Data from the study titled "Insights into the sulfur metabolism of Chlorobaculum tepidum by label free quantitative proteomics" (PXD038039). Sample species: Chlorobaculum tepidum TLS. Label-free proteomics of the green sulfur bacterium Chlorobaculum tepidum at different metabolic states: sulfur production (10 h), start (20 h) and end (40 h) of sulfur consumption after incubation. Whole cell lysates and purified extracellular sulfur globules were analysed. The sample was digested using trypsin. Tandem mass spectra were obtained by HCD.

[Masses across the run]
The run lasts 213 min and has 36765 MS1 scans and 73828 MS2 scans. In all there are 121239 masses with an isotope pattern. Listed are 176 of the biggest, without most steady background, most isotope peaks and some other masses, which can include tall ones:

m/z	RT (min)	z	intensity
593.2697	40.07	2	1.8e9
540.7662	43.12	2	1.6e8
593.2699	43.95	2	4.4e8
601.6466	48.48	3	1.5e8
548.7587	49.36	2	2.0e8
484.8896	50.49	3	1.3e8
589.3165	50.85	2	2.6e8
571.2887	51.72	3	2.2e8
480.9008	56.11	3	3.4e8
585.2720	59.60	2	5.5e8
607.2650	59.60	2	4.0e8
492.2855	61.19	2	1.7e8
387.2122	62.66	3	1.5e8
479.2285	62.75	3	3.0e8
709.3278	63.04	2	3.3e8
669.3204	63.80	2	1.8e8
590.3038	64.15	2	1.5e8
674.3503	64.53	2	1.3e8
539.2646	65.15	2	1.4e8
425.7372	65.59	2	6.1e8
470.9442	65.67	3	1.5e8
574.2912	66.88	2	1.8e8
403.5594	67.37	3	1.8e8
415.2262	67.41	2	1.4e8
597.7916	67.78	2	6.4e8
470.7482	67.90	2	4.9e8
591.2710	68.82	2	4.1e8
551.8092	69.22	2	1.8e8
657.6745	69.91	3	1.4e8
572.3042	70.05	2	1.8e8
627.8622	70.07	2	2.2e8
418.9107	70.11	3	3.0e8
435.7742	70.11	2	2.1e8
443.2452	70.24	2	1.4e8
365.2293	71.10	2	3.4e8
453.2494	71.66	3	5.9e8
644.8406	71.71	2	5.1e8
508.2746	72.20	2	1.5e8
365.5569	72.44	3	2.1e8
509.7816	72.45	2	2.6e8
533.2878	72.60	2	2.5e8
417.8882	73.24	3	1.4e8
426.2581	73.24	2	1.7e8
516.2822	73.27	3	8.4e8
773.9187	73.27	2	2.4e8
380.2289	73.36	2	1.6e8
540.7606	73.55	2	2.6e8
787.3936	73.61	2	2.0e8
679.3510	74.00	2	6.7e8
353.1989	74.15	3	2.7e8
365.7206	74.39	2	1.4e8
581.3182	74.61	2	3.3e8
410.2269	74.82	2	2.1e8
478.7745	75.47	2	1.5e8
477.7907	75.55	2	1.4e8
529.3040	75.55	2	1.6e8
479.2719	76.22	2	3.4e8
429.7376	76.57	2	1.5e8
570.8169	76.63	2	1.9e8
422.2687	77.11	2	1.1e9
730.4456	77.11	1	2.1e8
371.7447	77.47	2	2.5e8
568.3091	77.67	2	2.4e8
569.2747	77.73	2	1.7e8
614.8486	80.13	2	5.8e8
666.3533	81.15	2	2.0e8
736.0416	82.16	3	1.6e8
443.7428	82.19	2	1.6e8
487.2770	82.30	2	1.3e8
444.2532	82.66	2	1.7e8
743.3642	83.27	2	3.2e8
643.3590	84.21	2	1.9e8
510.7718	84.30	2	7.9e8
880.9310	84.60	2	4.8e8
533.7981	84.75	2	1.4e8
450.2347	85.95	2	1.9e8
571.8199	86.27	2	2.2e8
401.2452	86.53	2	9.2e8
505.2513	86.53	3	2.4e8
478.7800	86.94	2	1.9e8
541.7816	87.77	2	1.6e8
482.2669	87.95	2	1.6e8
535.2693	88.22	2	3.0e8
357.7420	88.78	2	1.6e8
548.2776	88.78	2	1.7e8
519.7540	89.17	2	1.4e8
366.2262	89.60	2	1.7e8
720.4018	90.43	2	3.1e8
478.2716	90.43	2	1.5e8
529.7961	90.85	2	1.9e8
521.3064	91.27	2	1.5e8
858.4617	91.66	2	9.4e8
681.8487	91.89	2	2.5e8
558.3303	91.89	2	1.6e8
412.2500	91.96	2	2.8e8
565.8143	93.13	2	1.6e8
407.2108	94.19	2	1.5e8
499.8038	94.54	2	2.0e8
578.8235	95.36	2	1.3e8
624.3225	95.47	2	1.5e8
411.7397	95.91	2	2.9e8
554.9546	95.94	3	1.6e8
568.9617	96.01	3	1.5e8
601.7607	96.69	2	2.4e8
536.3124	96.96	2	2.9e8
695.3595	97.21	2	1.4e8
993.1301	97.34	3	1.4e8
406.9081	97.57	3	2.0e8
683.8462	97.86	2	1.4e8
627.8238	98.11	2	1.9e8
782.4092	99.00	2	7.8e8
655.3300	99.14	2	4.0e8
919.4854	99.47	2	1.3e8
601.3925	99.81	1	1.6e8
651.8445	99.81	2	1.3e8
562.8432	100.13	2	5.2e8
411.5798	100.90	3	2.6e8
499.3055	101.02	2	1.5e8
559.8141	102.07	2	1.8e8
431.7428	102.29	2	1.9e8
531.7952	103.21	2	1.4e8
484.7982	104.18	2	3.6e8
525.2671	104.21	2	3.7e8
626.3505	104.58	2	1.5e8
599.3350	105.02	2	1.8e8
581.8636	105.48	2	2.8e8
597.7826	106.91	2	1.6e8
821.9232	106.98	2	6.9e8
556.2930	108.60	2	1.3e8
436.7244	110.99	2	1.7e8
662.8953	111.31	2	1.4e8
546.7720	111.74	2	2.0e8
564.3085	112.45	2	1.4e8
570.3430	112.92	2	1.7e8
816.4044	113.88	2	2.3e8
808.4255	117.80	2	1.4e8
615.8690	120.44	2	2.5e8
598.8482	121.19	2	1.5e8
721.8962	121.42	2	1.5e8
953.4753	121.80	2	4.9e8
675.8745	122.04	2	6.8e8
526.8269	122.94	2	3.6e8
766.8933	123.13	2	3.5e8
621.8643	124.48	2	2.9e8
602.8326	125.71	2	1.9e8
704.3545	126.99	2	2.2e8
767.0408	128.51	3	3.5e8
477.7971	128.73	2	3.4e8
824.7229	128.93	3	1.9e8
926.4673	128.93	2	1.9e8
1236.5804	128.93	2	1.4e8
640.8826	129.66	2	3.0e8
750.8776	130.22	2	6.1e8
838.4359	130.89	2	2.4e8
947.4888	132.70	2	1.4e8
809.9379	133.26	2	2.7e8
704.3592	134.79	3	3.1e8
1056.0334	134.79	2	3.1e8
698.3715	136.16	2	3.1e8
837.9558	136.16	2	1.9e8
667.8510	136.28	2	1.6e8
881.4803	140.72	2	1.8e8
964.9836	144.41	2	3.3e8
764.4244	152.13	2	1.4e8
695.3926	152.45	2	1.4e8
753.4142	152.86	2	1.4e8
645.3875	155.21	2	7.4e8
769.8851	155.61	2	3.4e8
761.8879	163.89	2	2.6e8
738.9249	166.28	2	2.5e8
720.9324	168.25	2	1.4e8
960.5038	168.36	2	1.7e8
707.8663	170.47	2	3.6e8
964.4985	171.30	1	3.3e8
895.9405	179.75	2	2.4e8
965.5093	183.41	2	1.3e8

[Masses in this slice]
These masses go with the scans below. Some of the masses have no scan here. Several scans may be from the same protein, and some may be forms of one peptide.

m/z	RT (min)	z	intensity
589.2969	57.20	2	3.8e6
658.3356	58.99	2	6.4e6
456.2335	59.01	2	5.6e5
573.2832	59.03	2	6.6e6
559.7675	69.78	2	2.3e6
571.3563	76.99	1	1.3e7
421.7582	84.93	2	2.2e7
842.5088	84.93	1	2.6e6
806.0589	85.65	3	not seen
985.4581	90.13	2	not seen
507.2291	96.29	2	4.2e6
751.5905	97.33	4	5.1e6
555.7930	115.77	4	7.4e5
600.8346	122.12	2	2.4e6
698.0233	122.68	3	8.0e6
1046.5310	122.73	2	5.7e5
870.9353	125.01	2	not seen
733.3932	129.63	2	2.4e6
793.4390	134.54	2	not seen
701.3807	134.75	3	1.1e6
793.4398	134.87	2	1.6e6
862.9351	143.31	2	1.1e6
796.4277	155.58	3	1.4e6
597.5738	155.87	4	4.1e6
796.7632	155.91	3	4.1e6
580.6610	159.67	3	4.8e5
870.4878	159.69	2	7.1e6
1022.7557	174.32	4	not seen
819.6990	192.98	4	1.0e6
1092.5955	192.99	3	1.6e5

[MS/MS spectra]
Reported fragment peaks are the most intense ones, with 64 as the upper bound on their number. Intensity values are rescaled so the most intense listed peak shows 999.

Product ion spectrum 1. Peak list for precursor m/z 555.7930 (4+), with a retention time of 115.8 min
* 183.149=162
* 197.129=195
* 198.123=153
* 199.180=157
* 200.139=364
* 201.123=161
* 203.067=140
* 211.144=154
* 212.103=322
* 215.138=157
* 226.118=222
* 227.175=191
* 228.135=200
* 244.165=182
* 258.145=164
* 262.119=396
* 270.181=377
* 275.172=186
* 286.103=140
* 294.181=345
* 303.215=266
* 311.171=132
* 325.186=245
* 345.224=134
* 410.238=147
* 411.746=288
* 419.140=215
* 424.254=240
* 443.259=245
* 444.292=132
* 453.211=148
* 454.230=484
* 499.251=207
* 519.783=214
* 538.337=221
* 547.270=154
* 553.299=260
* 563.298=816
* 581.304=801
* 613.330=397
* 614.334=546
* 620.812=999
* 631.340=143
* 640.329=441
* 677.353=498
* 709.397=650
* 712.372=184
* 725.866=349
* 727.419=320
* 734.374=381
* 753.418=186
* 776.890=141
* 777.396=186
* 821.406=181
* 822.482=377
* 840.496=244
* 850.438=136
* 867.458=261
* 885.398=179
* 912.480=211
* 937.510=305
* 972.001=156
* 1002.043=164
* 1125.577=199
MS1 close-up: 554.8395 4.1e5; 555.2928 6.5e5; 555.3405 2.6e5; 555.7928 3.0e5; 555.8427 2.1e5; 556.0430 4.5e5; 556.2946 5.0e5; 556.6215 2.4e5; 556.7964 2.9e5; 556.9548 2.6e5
Best match: VPNIESLNLDSTDIKYDRK
Confidence: 98%
Peak identities:
  197.129 b2
  200.139 int NI-CO
  201.123 int SL
  203.067 int DS
  212.103 int PN
  228.135 int NI
  303.215 y2
  311.171 b3
  325.186 int PNI
  411.746 y6^2+
  419.140 int DSTD
  424.254 b4
  454.230 int PNIE
  519.783 y8^2+
  553.299 b5
  563.298 y9^2+
  581.304 y4
  620.812 y10^2+
  640.329 b6
  677.353 y11^2+
  709.397 y5
  725.866 y12-NH3^2+
  734.374 y12^2+
  753.418 b7
  822.482 y6
  850.438 b8-NH3
  867.458 b8
  937.510 y7

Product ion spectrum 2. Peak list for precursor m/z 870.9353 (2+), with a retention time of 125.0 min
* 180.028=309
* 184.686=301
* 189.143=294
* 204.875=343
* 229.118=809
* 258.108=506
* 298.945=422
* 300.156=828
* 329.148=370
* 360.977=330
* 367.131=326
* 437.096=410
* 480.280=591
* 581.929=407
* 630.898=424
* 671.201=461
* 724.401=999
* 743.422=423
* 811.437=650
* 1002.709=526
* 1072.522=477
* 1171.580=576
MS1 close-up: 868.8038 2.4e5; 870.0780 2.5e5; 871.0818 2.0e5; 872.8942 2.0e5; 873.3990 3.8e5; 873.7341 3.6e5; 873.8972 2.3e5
Best match: IDAAAQVM(ox)NSPFGYLK
Confidence: 90%
Peak identities:
  229.118 b2
  258.108 int DAA
  300.156 b3
  329.148 int DAAA
  480.280 y4
  724.401 y6
  811.437 y7
  1072.522 y9
  1171.580 y10

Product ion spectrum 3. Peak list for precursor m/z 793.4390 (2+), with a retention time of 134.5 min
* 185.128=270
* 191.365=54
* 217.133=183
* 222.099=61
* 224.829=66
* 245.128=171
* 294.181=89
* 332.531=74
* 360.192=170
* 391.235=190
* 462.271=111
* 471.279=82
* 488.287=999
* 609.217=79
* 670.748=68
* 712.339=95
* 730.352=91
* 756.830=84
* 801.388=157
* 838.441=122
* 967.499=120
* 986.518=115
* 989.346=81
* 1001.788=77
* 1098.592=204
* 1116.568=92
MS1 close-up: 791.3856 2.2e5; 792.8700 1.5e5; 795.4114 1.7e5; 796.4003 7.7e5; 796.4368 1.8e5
Best match: AIIATGSHSFIPPFK
Confidence: 90%
Peak identities:
  185.128 b2
  217.133 int PF-CO
  245.128 int PF
  294.181 y2
  391.235 y3
  488.287 y4
  838.441 b9
  967.499 b10-H2O
  1098.592 b11

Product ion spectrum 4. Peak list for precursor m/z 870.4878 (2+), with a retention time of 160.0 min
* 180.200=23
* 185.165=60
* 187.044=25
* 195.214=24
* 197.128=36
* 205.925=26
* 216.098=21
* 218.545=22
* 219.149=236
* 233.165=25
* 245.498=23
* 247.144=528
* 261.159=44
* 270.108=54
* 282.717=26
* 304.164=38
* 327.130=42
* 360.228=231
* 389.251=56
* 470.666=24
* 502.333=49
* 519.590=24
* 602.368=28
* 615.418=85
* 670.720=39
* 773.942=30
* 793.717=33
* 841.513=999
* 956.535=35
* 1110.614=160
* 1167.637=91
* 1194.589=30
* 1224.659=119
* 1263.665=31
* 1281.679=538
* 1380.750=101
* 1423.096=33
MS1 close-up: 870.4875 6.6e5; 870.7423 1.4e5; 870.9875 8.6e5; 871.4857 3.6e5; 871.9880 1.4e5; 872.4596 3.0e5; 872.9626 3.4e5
Best match: VFLVGGGPGDPELLTIR
Confidence: 99%
Peak identities:
  219.149 a2
  233.165 int FL-CO
  247.144 b2
  261.159 int FL
  270.108 int PGD
  327.130 int GPGD
  360.228 b3
  389.251 y3
  502.333 y4
  615.418 y5
  841.513 y7
  956.535 y8
  1110.614 y10
  1167.637 y11
  1224.659 y12
  1263.665 y13-H2O
  1281.679 y13
  1380.750 y14

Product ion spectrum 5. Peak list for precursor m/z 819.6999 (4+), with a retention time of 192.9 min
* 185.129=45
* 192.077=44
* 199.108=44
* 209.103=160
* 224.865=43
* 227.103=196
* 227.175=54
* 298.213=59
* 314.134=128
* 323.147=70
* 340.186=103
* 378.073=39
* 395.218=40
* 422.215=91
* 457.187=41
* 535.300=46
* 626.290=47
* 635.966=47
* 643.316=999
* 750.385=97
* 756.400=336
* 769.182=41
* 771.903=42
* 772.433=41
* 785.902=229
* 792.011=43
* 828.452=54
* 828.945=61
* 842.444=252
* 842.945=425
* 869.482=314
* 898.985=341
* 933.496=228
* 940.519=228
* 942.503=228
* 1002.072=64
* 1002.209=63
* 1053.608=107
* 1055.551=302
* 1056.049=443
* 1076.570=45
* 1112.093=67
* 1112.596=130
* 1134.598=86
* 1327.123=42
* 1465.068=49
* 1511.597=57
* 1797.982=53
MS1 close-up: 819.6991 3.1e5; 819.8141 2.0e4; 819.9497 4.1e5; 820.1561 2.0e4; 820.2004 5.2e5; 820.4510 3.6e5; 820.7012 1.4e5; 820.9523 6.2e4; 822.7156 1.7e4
Best match: AHNVLQSADVVLHDALISPEILALLPNGAER
Confidence: 99%
Peak identities:
  185.129 int AL
  199.108 int PE-CO
  209.103 b2
  227.103 int PE
  227.175 int LI
  298.213 int ALI
  314.134 int SPE
  323.147 b3
  340.186 int PEI
  422.215 b4
  535.300 b5
  626.290 y6-NH3
  643.316 y6
  750.385 b7
  756.400 y7
  785.902 b15^2+
  842.444 b16^2+
  842.945 b16^2+ 13C
  869.482 y8
  898.985 b17^2+
  933.496 b18-H2O^2+
  940.519 y9
  942.503 b18^2+
  1053.608 y10
  1055.551 b20^2+
  1056.049 b20^2+ 13C
  1112.093 b21^2+
  1112.596 b21^2+ 13C
  1134.598 b11

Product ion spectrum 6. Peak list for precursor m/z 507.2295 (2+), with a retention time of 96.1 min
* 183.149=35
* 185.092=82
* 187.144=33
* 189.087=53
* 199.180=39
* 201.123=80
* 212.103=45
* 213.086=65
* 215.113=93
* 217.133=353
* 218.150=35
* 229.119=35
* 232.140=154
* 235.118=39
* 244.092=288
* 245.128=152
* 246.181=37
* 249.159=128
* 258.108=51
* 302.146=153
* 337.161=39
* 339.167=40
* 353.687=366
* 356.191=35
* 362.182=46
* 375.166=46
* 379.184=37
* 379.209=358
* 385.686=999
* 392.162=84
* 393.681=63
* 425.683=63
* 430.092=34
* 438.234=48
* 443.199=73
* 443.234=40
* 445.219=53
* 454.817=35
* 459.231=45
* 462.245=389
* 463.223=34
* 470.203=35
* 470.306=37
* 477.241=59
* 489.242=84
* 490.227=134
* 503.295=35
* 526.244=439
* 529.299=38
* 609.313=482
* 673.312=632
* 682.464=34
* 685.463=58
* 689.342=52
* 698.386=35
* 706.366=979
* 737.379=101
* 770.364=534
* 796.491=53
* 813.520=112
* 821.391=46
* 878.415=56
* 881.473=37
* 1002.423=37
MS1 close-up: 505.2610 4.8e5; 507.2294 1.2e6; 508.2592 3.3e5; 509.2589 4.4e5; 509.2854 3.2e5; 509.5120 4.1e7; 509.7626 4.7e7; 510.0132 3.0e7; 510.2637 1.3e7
Best match: AGDPFM(ox)FGR
Confidence: 99%
Peak identities:
  185.092 int DP-CO
  213.086 int DP
  215.113 y2-NH3
  217.133 int PF-CO
  232.140 y2
  244.092 b3
  245.128 int PF
  337.161 y5^2+
  353.687 y6-CH4SO^2+
  362.182 y3-NH3
  379.209 y3
  385.686 y6^2+
  392.162 int PFM(ox)
  443.199 y7^2+
  462.245 y4-CH4SO
  470.203 b5-H2O
  526.244 y4
  609.313 y5-CH4SO
  673.312 y5
  706.366 y6-CH4SO
  770.364 y6
  821.391 y7-CH4SO
  878.415 y8-CH4SO

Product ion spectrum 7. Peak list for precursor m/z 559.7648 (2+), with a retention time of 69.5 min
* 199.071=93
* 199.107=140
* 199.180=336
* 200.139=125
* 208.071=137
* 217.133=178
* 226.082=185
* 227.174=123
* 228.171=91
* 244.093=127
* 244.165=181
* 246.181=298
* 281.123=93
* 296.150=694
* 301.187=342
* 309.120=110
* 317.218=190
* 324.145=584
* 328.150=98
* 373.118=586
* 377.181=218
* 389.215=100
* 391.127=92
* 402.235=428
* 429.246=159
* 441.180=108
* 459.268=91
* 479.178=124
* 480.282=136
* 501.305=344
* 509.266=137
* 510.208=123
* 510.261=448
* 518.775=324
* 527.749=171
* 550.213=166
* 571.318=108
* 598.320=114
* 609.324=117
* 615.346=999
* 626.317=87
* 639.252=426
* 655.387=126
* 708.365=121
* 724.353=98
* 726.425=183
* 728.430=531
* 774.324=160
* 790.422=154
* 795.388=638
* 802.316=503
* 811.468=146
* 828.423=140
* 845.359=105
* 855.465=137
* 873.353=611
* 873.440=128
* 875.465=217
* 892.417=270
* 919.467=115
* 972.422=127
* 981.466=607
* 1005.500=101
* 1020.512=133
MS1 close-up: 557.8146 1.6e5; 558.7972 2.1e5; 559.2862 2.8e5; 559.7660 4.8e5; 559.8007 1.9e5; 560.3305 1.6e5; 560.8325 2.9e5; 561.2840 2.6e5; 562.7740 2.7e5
Best match: HWADEYAVK
Confidence: 99%
Peak identities:
  228.171 y2-H2O
  246.181 y2
  296.150 a2
  317.218 y3
  324.145 b2
  479.178 int ADEY
  480.282 y4
  510.208 b4
  609.324 y5
  639.252 b5
  724.353 y6
  774.324 a6
  795.388 y7
  802.316 b6
  845.359 a7
  873.353 b7
  972.422 b8
  981.466 y8
Probable second peptide in the scan: ENM(ox)INVTGPK, 2+, precursor 559.78. Ions: b2 244.093, y2 244.165, y3 301.187, b3 391.127, y4 402.235, y5 501.305, y6 615.346, y7 728.430, y8 875.465

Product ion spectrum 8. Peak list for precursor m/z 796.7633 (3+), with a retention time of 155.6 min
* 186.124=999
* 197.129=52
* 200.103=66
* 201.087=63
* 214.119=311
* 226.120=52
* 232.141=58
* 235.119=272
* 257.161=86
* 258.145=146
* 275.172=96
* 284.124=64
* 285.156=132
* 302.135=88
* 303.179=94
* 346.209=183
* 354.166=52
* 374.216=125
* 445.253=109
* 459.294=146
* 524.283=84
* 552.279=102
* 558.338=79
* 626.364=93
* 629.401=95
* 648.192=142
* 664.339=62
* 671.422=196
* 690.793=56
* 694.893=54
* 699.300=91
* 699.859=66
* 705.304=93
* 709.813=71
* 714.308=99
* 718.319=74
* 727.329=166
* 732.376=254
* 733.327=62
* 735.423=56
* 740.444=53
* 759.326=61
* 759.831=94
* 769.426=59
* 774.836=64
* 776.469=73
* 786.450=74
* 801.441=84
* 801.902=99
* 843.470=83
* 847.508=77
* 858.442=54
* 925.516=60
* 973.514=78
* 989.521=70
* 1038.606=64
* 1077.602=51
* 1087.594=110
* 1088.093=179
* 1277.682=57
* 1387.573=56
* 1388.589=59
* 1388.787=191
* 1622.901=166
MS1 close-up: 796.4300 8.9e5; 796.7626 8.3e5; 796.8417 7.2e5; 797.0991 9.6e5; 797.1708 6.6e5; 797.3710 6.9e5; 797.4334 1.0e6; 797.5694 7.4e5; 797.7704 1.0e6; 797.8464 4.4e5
Best match: NVAETIHPHPTLTEAFGILAQK at M+1
Confidence: 99%
Peak identities:
  186.124 a2
  200.103 int AQ
  201.087 int AE
  214.119 b2
  235.119 int HP
  257.161 a3
  258.145 y2-NH3
  275.172 y2
  284.124 int AET-H2O
  285.156 b3
  302.135 int AET
  346.209 y3
  459.294 y4
  629.401 y6
  694.893 y13^2+
  776.469 y7
  847.508 y8
  1077.602 y10
  1087.594 y20^2+
  1088.093 y20^2+ 13C
  1388.787 y13
  1622.901 y15

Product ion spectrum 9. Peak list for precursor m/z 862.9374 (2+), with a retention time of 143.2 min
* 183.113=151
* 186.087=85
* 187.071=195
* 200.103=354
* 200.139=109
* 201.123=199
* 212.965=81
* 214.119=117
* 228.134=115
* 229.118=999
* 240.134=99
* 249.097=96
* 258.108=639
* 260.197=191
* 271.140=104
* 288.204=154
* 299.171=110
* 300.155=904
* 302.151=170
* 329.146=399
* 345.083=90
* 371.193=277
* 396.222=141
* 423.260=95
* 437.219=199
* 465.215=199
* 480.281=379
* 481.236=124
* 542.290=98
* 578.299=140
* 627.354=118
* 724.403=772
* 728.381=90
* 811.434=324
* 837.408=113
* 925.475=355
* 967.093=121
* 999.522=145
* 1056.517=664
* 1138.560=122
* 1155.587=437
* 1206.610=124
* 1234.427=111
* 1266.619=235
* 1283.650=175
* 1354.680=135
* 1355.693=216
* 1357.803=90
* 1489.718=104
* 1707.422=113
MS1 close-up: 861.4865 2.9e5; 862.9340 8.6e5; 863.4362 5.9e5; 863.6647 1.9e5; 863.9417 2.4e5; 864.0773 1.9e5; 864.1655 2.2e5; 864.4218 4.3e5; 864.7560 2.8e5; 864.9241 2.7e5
Against scan 2, this peptide measures about 16.00 Da lighter. Recurring here: scan 2's b2, b3, y4, y6 and y7. Shifted by that mass: scan 2's y9 to 1056.517, y10 to 1155.587.
Best match: IDAAAQVMNSPFGYLK
Confidence: 99%
Peak identities:
  187.071 int DA
  200.103 int AQ
  200.139 int QV-CO
  201.123 a2
  214.119 int AAA
  228.134 int QV
  229.118 b2
  258.108 int DAA
  260.197 y2
  271.140 int AAQ
  299.171 int AQV
  300.155 b3
  302.151 int PFG
  329.146 int DAAA
  371.193 b4
  423.260 y3
  465.215 int PFGY
  480.281 y4
  578.299 y10^2+
  627.354 y5
  724.403 y6
  811.434 y7
  925.475 y8
  1056.517 y9
  1138.560 y10-NH3
  1155.587 y10
  1266.619 y11-NH3
  1283.650 y11
  1354.680 y12
  1355.693 y12 13C

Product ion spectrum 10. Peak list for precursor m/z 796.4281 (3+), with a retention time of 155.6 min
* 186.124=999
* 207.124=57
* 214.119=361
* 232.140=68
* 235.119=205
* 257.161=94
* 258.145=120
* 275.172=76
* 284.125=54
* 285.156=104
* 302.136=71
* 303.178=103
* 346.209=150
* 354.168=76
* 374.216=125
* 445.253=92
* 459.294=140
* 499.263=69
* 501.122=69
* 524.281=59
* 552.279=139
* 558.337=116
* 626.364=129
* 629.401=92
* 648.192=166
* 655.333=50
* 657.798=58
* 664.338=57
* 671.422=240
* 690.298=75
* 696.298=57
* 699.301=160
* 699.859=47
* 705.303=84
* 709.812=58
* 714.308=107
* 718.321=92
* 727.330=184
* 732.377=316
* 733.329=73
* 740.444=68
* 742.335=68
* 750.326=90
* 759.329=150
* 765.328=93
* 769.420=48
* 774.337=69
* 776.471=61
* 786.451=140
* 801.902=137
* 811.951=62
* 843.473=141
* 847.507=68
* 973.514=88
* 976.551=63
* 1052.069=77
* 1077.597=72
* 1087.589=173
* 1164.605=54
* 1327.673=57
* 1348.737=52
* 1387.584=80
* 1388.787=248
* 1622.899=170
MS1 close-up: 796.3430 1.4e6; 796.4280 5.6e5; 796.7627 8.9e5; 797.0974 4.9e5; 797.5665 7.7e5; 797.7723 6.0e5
Best match: NVAETIHPHPTLTEAFGILAQK
Confidence: 99%
Peak identities:
  186.124 a2
  207.124 int HP-CO
  214.119 b2
  235.119 int HP
  257.161 a3
  258.145 y2-NH3
  275.172 y2
  284.125 int AET-H2O
  285.156 b3
  302.136 int AET
  346.209 y3
  459.294 y4
  629.401 y6
  776.471 y7
  811.951 y15^2+
  847.507 y8
  976.551 y9
  1052.069 y19^2+
  1077.597 y10
  1087.589 y20^2+
  1388.787 y13
  1622.899 y15

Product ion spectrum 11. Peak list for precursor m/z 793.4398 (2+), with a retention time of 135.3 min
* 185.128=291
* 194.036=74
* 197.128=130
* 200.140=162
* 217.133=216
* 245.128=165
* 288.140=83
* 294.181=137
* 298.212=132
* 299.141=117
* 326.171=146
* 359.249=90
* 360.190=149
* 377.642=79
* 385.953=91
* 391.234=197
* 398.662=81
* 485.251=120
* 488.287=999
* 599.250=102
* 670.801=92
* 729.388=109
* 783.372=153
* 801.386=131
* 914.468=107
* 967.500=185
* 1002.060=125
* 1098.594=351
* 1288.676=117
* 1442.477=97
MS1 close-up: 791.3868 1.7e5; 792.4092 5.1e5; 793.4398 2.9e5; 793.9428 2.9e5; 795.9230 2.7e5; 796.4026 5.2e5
Same precursor as scan 3. Recurring here: that scan's b2, b11, y2, y3 and y4.
Best match: AIIATGSHSFIPPFK
Confidence: 90%
Peak identities:
  185.128 b2
  217.133 int PF-CO
  245.128 int PF
  294.181 y2
  298.212 b3
  391.234 y3
  485.251 int HSFI
  488.287 y4
  967.500 b10-H2O
  1098.594 b11
  1288.676 y12

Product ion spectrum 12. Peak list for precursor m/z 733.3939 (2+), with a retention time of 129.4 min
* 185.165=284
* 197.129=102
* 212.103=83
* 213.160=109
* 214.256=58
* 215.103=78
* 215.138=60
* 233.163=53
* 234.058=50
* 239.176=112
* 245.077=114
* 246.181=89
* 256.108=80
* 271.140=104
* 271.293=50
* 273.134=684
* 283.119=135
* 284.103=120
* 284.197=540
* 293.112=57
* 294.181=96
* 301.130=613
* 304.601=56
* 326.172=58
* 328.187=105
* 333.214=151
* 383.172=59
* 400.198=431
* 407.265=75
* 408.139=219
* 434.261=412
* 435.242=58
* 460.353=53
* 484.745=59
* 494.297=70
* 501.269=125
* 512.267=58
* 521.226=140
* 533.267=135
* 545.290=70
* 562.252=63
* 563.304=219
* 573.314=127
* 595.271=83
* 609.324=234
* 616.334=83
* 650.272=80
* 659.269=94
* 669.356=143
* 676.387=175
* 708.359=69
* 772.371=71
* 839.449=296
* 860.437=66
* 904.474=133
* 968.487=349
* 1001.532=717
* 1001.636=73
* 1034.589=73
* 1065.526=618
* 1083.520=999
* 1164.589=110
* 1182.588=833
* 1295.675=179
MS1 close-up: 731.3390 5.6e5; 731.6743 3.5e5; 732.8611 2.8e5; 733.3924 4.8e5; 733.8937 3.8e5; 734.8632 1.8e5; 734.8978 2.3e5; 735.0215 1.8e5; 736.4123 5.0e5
Best match: GIIVDEYLETSVK
Confidence: 99%
Peak identities:
  185.165 int IV-CO
  213.160 int IV
  215.103 int VD
  245.077 int DE
  246.181 y2
  284.197 b3
  293.112 int EY
  328.187 int IVD
  333.214 y3
  408.139 int DEY
  434.261 y4
  484.745 y8^2+
  521.226 int DEYL
  545.290 y5-H2O
  563.304 y5
  609.324 b6-H2O
  676.387 y6
  839.449 y7
  968.487 y8
  1083.520 y9
  1182.588 y10
  1295.675 y11
Probable second peptide in the scan: NWVPPVISDYM(ox)K, 2+, precursor 732.87. Ions: b2 301.130, b3 400.198, y5 659.269, y9 1065.526, y10 1164.589

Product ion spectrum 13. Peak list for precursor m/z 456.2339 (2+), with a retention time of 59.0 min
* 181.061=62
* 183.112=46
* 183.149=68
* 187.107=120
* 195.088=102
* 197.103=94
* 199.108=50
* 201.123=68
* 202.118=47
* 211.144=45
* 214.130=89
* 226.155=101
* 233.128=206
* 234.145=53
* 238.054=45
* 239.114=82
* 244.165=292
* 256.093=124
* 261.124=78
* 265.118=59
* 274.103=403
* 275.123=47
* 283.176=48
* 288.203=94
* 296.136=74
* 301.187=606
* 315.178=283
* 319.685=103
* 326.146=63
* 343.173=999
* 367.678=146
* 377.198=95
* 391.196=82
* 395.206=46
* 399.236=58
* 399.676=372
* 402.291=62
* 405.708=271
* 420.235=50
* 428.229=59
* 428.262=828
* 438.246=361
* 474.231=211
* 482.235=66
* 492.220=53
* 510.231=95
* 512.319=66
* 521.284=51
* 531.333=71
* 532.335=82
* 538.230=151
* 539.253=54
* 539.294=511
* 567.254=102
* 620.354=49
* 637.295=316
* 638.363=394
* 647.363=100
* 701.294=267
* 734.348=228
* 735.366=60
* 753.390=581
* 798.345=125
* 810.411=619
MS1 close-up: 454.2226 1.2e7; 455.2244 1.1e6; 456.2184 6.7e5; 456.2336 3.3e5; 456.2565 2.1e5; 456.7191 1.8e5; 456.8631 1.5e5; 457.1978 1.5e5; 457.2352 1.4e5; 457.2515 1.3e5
Best match: TGDVTHGPK
Confidence: 99%
Peak identities:
  183.112 int VT-H2O
  195.088 int HG
  201.123 int VT
  226.155 y2-H2O
  239.114 int TH
  244.165 y2
  256.093 b3-H2O
  274.103 b3
  283.176 y3-H2O
  296.136 int THG
  301.187 y3
  319.685 y6^2+
  377.198 y7^2+
  395.206 int VTHG
  405.708 y8^2+
  420.235 y4-H2O
  438.246 y4
  521.284 y5-H2O
  539.294 y5
  620.354 y6-H2O
  638.363 y6
  753.390 y7
  810.411 y8

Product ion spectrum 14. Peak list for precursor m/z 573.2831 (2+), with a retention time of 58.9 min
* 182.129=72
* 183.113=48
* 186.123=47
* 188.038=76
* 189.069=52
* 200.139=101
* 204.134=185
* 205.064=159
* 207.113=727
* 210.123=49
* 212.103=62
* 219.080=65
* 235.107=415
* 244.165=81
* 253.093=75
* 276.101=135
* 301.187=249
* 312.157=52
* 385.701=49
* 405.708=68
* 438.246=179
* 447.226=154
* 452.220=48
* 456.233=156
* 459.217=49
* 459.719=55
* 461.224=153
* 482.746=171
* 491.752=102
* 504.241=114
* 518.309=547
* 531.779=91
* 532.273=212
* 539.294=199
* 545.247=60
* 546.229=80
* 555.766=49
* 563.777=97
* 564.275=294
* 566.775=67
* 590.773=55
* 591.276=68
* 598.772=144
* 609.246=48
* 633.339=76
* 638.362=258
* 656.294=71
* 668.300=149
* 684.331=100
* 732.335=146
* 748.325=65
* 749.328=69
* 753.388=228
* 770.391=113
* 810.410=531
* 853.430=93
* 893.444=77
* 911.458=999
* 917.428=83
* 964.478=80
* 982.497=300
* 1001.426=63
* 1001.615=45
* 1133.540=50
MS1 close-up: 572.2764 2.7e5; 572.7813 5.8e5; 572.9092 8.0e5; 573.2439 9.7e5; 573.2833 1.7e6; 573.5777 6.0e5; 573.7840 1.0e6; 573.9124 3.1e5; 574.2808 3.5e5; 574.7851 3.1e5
Compared with scan 13, the neutral mass is about 234.10 Da heavier. The two peak together, so the shorter may have broken off the longer in the ion source. Shared peaks include scan 13's y2, y3, y4, y5, y6, y7, y8 and y8^2+.
Best match: YATGDVTHGPK
Confidence: 99%
Peak identities:
  207.113 a2
  235.107 b2
  244.165 y2
  301.187 y3
  405.708 y8^2+
  438.246 y4
  447.226 y9-H2O^2+
  456.233 y9^2+
  482.746 y10-H2O^2+
  491.752 y10^2+
  539.294 y5
  564.275 p-H2O^2+
  638.362 y6
  753.388 y7
  810.410 y8
  893.444 y9-H2O
  911.458 y9
  964.478 y10-H2O
  982.497 y10

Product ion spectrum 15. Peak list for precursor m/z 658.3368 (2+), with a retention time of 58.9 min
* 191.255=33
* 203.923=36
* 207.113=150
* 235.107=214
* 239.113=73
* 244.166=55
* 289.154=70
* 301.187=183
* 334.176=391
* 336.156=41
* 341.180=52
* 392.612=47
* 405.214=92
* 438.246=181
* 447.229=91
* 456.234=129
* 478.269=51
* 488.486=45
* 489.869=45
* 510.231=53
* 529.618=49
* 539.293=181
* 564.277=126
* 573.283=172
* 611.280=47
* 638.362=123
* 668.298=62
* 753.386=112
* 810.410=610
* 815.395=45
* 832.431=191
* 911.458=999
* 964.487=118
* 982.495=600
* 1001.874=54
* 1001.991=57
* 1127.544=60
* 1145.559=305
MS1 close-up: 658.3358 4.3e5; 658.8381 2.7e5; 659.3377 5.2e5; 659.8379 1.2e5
Relative to scan 14, this peptide measures about 170.11 Da heavier. The peaks in common include that scan's y4, y5, y6, y7, y8, y9, y9^2+ and y10. Shifted by that mass: that scan's b2 to 405.214 (b4 here).
Best match: GIYATGDVTHGPK
Confidence: 99%
Peak identities:
  207.113 int YA-CO
  235.107 int YA
  239.113 int TH
  244.166 y2
  301.187 y3
  334.176 b3
  336.156 int YAT
  405.214 b4
  438.246 y4
  447.229 y9-H2O^2+
  456.234 y9^2+
  539.293 y5
  564.277 y11-H2O^2+
  573.283 y11^2+
  638.362 y6
  753.386 y7
  810.410 y8
  911.458 y9
  964.487 y10-H2O
  982.495 y10
  1127.544 y11-H2O
  1145.559 y11

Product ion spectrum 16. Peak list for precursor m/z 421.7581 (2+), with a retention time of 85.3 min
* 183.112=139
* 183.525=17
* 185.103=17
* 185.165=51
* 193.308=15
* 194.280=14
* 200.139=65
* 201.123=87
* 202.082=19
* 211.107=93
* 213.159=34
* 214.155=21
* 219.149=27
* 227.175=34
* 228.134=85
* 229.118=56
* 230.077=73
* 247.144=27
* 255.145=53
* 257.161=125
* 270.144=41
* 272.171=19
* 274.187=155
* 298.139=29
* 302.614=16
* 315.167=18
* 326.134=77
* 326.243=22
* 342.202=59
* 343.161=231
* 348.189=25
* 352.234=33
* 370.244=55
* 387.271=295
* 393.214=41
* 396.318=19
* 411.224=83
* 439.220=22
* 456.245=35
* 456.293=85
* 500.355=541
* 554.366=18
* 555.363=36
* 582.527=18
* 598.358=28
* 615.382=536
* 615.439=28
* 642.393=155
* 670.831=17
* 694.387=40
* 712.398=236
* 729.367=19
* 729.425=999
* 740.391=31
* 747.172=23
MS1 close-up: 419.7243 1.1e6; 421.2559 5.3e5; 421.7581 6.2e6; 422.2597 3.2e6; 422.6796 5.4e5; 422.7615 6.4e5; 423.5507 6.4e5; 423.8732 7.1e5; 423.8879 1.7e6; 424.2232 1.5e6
Best match: INDLLVR
Confidence: 99%
Peak identities:
  185.165 int LV-CO
  200.139 a2
  201.123 int DL-CO
  202.082 int ND-CO
  211.107 b2-NH3
  213.159 int LV
  227.175 int LL
  228.134 b2
  229.118 int DL
  230.077 int ND
  257.161 y2-NH3
  274.187 y2
  315.167 a3
  326.134 b3-NH3
  326.243 int LLV
  342.202 int DLL
  343.161 b3
  370.244 y3-NH3
  387.271 y3
  439.220 b4-NH3
  456.245 b4
  500.355 y4
  598.358 y5-NH3
  615.382 y5
  712.398 y6-NH3
  729.425 y6

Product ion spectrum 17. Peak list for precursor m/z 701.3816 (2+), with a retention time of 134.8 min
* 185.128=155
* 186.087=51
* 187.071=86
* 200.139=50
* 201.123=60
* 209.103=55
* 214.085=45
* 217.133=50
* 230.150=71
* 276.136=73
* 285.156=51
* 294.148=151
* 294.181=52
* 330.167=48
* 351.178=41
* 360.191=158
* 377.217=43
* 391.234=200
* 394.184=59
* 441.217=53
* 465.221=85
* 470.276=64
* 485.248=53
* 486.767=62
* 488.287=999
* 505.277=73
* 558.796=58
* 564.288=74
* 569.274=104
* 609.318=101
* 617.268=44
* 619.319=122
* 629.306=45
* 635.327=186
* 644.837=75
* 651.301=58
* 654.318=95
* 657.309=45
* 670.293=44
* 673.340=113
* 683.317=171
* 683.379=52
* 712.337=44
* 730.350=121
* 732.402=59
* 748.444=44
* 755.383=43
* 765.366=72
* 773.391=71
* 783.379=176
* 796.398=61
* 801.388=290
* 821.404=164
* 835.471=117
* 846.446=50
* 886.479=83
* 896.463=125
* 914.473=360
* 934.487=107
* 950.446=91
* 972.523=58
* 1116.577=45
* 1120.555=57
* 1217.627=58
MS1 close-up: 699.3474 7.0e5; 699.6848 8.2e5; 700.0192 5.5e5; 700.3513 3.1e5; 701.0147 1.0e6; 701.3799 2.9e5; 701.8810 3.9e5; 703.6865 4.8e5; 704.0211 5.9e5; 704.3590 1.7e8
Against scan 3, this peptide measures about 184.11 Da lighter. Recurring here: that scan's y2, y3 and y4. Shifted by that mass: scan 3's b9 to 654.318 (b7 here), b11 to 914.473 (b9 here).
Best match: IATGSHSFIPPFK
Confidence: 99%
Peak identities:
  185.128 b2
  294.181 y2
  391.234 y3
  470.276 y4-H2O
  485.248 int HSFI
  486.767 y8^2+
  488.287 y4
  558.796 y10^2+
  609.318 y11^2+
  619.319 b12-H2O^2+
  644.837 y12^2+
  654.318 b7
  748.444 y6
  773.391 a8
  783.379 b8-H2O
  801.388 b8
  835.471 y7
  886.479 a9
  896.463 b9-H2O
  914.473 b9
  972.523 y8
  1116.577 y10
  1217.627 y11

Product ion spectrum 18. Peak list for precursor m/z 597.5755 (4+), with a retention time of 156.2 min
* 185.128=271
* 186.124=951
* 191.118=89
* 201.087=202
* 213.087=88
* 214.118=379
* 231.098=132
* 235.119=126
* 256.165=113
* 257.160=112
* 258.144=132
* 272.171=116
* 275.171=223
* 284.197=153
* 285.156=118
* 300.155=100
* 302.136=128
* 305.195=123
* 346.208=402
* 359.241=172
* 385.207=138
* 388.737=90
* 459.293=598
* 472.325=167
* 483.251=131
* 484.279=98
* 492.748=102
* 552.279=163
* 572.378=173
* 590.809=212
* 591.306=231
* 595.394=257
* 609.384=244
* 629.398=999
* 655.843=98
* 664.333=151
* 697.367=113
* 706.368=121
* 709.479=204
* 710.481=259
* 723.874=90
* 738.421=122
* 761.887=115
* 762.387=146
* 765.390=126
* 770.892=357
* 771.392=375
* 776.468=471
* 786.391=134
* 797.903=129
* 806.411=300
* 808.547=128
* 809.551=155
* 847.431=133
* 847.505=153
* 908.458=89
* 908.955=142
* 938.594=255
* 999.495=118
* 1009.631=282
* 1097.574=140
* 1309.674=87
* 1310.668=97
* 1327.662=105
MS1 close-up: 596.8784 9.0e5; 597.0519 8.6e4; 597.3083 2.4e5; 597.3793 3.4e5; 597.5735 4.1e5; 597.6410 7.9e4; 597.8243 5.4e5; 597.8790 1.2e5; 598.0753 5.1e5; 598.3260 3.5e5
The same neutral mass as scan 10, at another charge. The peaks in common include that scan's b2, b3, y2, y3, y4, y6, y7 and y8.
Best match: NVAETIHPHPTLTEAFGILAQK
Confidence: 99%
Peak identities:
  186.124 a2
  201.087 int AE
  213.087 int ET-H2O
  214.118 b2
  231.098 int ET
  235.119 int HP
  257.160 a3
  258.144 y2-NH3
  275.171 y2
  284.197 int GIL
  285.156 b3
  300.155 int VAE
  302.136 int AET
  346.208 y3
  388.737 y7^2+
  459.293 y4
  572.378 y5
  629.398 y6
  655.843 b12^2+
  697.367 b13-H2O^2+
  706.368 b13^2+
  761.887 b14-H2O^2+
  762.387 b14-H2O^2+ 13C
  765.390 b7
  770.892 b14^2+
  771.392 b14^2+ 13C
  776.468 y7
  797.903 b15-NH3^2+
  806.411 b15^2+
  847.505 y8
  908.458 b17^2+
  908.955 b17^2+ 13C
  999.495 b9
Probable second peptide in the scan: ALAEVLPLIPR, 2+, precursor 596.38. Ions: b2 185.128, b3 256.165, y2 272.171, b4 385.207, b5 484.279, y5 595.394

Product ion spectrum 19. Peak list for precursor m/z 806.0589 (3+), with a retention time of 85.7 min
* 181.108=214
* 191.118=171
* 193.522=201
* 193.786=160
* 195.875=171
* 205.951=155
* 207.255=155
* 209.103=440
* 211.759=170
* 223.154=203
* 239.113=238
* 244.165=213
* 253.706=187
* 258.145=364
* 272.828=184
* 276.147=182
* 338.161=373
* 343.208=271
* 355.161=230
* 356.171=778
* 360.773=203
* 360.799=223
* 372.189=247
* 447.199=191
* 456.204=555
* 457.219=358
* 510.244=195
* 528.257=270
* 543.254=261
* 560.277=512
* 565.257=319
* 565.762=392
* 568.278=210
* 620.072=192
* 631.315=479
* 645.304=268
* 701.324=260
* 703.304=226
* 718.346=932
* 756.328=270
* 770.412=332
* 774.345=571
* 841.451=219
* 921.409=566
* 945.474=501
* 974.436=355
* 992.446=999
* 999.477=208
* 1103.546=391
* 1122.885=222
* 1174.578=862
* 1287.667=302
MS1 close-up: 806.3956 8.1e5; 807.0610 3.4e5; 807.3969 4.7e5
Best match: FAHTATYEAHIASANISAGNNQK
Confidence: 99%
Peak identities:
  181.108 int AH-CO
  191.118 a2
  209.103 int AH
  239.113 int HT
  258.145 y2-NH3
  338.161 b3-H2O
  356.171 b3
  372.189 y3-NH3
  457.219 b4
  510.244 b5-H2O
  528.257 b5
  543.254 y5-NH3
  560.277 y5
  565.257 b10^2+
  565.762 b10^2+ 13C
  631.315 y6
  701.324 y7-NH3
  718.346 y7
  921.409 b8
  945.474 y9
  974.436 b9-H2O
  992.446 b9
  999.477 y10-NH3
  1103.546 y11
  1174.578 y12
  1287.667 y13

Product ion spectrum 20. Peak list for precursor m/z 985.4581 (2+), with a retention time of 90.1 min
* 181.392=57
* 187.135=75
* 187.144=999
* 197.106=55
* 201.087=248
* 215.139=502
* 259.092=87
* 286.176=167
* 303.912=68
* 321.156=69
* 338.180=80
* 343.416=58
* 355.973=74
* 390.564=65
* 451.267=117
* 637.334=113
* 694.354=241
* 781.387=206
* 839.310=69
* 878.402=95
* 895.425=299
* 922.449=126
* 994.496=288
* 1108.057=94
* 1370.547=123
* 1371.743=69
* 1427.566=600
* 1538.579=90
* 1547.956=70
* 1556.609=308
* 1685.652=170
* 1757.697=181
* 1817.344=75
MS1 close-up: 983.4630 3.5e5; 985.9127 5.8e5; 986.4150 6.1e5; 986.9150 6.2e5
Best match: no confident match

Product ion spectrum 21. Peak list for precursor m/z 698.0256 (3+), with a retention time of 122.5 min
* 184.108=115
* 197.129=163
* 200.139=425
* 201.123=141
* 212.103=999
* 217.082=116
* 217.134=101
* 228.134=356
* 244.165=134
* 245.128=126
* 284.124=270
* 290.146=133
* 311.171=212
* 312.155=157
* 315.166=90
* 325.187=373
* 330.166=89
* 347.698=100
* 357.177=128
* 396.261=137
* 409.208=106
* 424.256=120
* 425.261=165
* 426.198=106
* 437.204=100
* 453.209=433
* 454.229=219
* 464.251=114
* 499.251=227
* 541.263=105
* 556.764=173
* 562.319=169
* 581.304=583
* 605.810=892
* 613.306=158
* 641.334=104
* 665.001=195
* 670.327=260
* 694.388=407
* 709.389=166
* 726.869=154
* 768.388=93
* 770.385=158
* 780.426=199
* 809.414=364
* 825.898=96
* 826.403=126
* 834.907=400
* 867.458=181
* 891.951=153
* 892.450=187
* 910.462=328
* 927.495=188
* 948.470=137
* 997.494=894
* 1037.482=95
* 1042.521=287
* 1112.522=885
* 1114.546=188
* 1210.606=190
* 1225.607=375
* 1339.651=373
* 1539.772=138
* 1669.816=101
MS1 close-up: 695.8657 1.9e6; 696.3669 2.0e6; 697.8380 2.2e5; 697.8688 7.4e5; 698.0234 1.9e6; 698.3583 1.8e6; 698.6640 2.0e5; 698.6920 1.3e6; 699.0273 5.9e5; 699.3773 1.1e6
Compared with scan 1, this peptide measures about 128.09 Da lighter. Shared peaks include scan 1's b2, b3, b4 and b8. Moved by the same mass, divided by the ion's charge: that scan's y4 to 453.209 (y3 here), y5 to 581.304 (y4 here), y6 to 694.388 (y5 here), y6^2+ to 347.698 (y5^2+ here), y7 to 809.414 (y6 here).
Best match: VPNIESLNLDSTDIKYDR
Confidence: 99%
Peak identities:
  184.108 int PN-CO
  197.129 b2
  200.139 int NI-CO
  201.123 int SL
  212.103 int PN
  217.082 int ES
  228.134 int NI
  290.146 y2
  311.171 b3
  312.155 int IES-H2O
  315.166 int SLN
  325.187 int PNI
  330.166 int IES
  347.698 y5^2+
  357.177 int NIE
  396.261 a4
  424.256 b4
  453.209 y3
  454.229 int PNIE
  499.251 y8^2+
  541.263 int PNIES
  556.764 y9^2+
  581.304 y4
  613.306 y10^2+
  665.001 y17^3+
  670.327 y11^2+
  694.388 y5
  726.869 y12^2+
  770.385 y13^2+
  809.414 y6
  825.898 y14-H2O^2+
  826.403 y14-H2O^2+ 13C
  834.907 y14^2+
  867.458 b8
  892.450 y7-H2O
  910.462 y7
  948.470 y16^2+
  997.494 y8
  1112.522 y9
  1225.607 y10
  1339.651 y11
  1539.772 y13

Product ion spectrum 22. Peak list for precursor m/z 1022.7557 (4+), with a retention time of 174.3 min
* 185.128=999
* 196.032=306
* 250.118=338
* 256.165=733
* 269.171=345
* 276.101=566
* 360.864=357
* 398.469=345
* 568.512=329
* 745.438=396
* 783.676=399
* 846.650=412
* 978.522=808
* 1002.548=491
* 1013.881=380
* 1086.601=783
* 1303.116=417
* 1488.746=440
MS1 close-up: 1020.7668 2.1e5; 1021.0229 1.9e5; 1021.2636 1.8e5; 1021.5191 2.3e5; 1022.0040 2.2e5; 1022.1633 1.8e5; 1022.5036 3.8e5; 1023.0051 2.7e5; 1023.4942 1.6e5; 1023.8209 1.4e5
Best match: unknown

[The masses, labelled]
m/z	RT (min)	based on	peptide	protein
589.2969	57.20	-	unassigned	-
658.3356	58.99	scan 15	GIYATGDVTHGPK	lpd-2
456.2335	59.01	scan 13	TGDVTHGPK	lpd-2
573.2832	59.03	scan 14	YATGDVTHGPK	lpd-2
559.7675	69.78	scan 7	HWADEYAVK	lpd-2
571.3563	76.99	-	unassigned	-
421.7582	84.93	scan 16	INDLLVR	cobA
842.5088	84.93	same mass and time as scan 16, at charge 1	INDLLVR	cobA
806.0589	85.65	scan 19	FAHTATYEAHIASANISAGNNQK	lpd-2
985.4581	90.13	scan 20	unassigned	-
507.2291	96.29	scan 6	AGDPFM(ox)FGR	cobA
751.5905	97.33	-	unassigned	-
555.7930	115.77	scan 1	VPNIESLNLDSTDIKYDRK	lpd-2
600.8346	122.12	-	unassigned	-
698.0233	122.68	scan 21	VPNIESLNLDSTDIKYDR	lpd-2
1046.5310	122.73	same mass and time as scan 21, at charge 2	VPNIESLNLDSTDIKYDR	lpd-2
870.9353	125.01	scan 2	IDAAAQVM(ox)NSPFGYLK	lpd-2
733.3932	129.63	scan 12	GIIVDEYLETSVK	lpd-2
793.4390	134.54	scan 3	AIIATGSHSFIPPFK	lpd-2
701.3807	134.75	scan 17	IATGSHSFIPPFK	lpd-2
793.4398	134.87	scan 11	AIIATGSHSFIPPFK	lpd-2
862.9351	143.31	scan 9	IDAAAQVMNSPFGYLK	lpd-2
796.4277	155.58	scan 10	NVAETIHPHPTLTEAFGILAQK	lpd-2
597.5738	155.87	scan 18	NVAETIHPHPTLTEAFGILAQK	lpd-2
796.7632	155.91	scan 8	NVAETIHPHPTLTEAFGILAQK at M+1	lpd-2
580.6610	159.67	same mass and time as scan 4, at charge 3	VFLVGGGPGDPELLTIR	cobA
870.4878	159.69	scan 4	VFLVGGGPGDPELLTIR	cobA
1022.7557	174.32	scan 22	unassigned	-
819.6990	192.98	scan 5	AHNVLQSADVVLHDALISPEILALLPNGAER	cobA
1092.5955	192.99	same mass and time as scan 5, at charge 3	AHNVLQSADVVLHDALISPEILALLPNGAER	cobA

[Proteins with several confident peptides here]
- Scans 1, 2, 3, 7, 8, 9, 10, 11, 12, 13, 14, 15, 17, 18, 19 and 21: 12 peptides of Dihydrolipoamide dehydrogenase (lpd-2, Q8KB36). These scans cover residues 56-64, 143-157, 278-345, 387-402 and 441-462 of its 467 residues.
- Scans 4, 5, 6 and 16: 4 peptides of uroporphyrinogen-III C-methyltransferase (cobA, Q8KFD7). These scans cover residues 8-55, 75-81 and 94-102 of its 267 residues.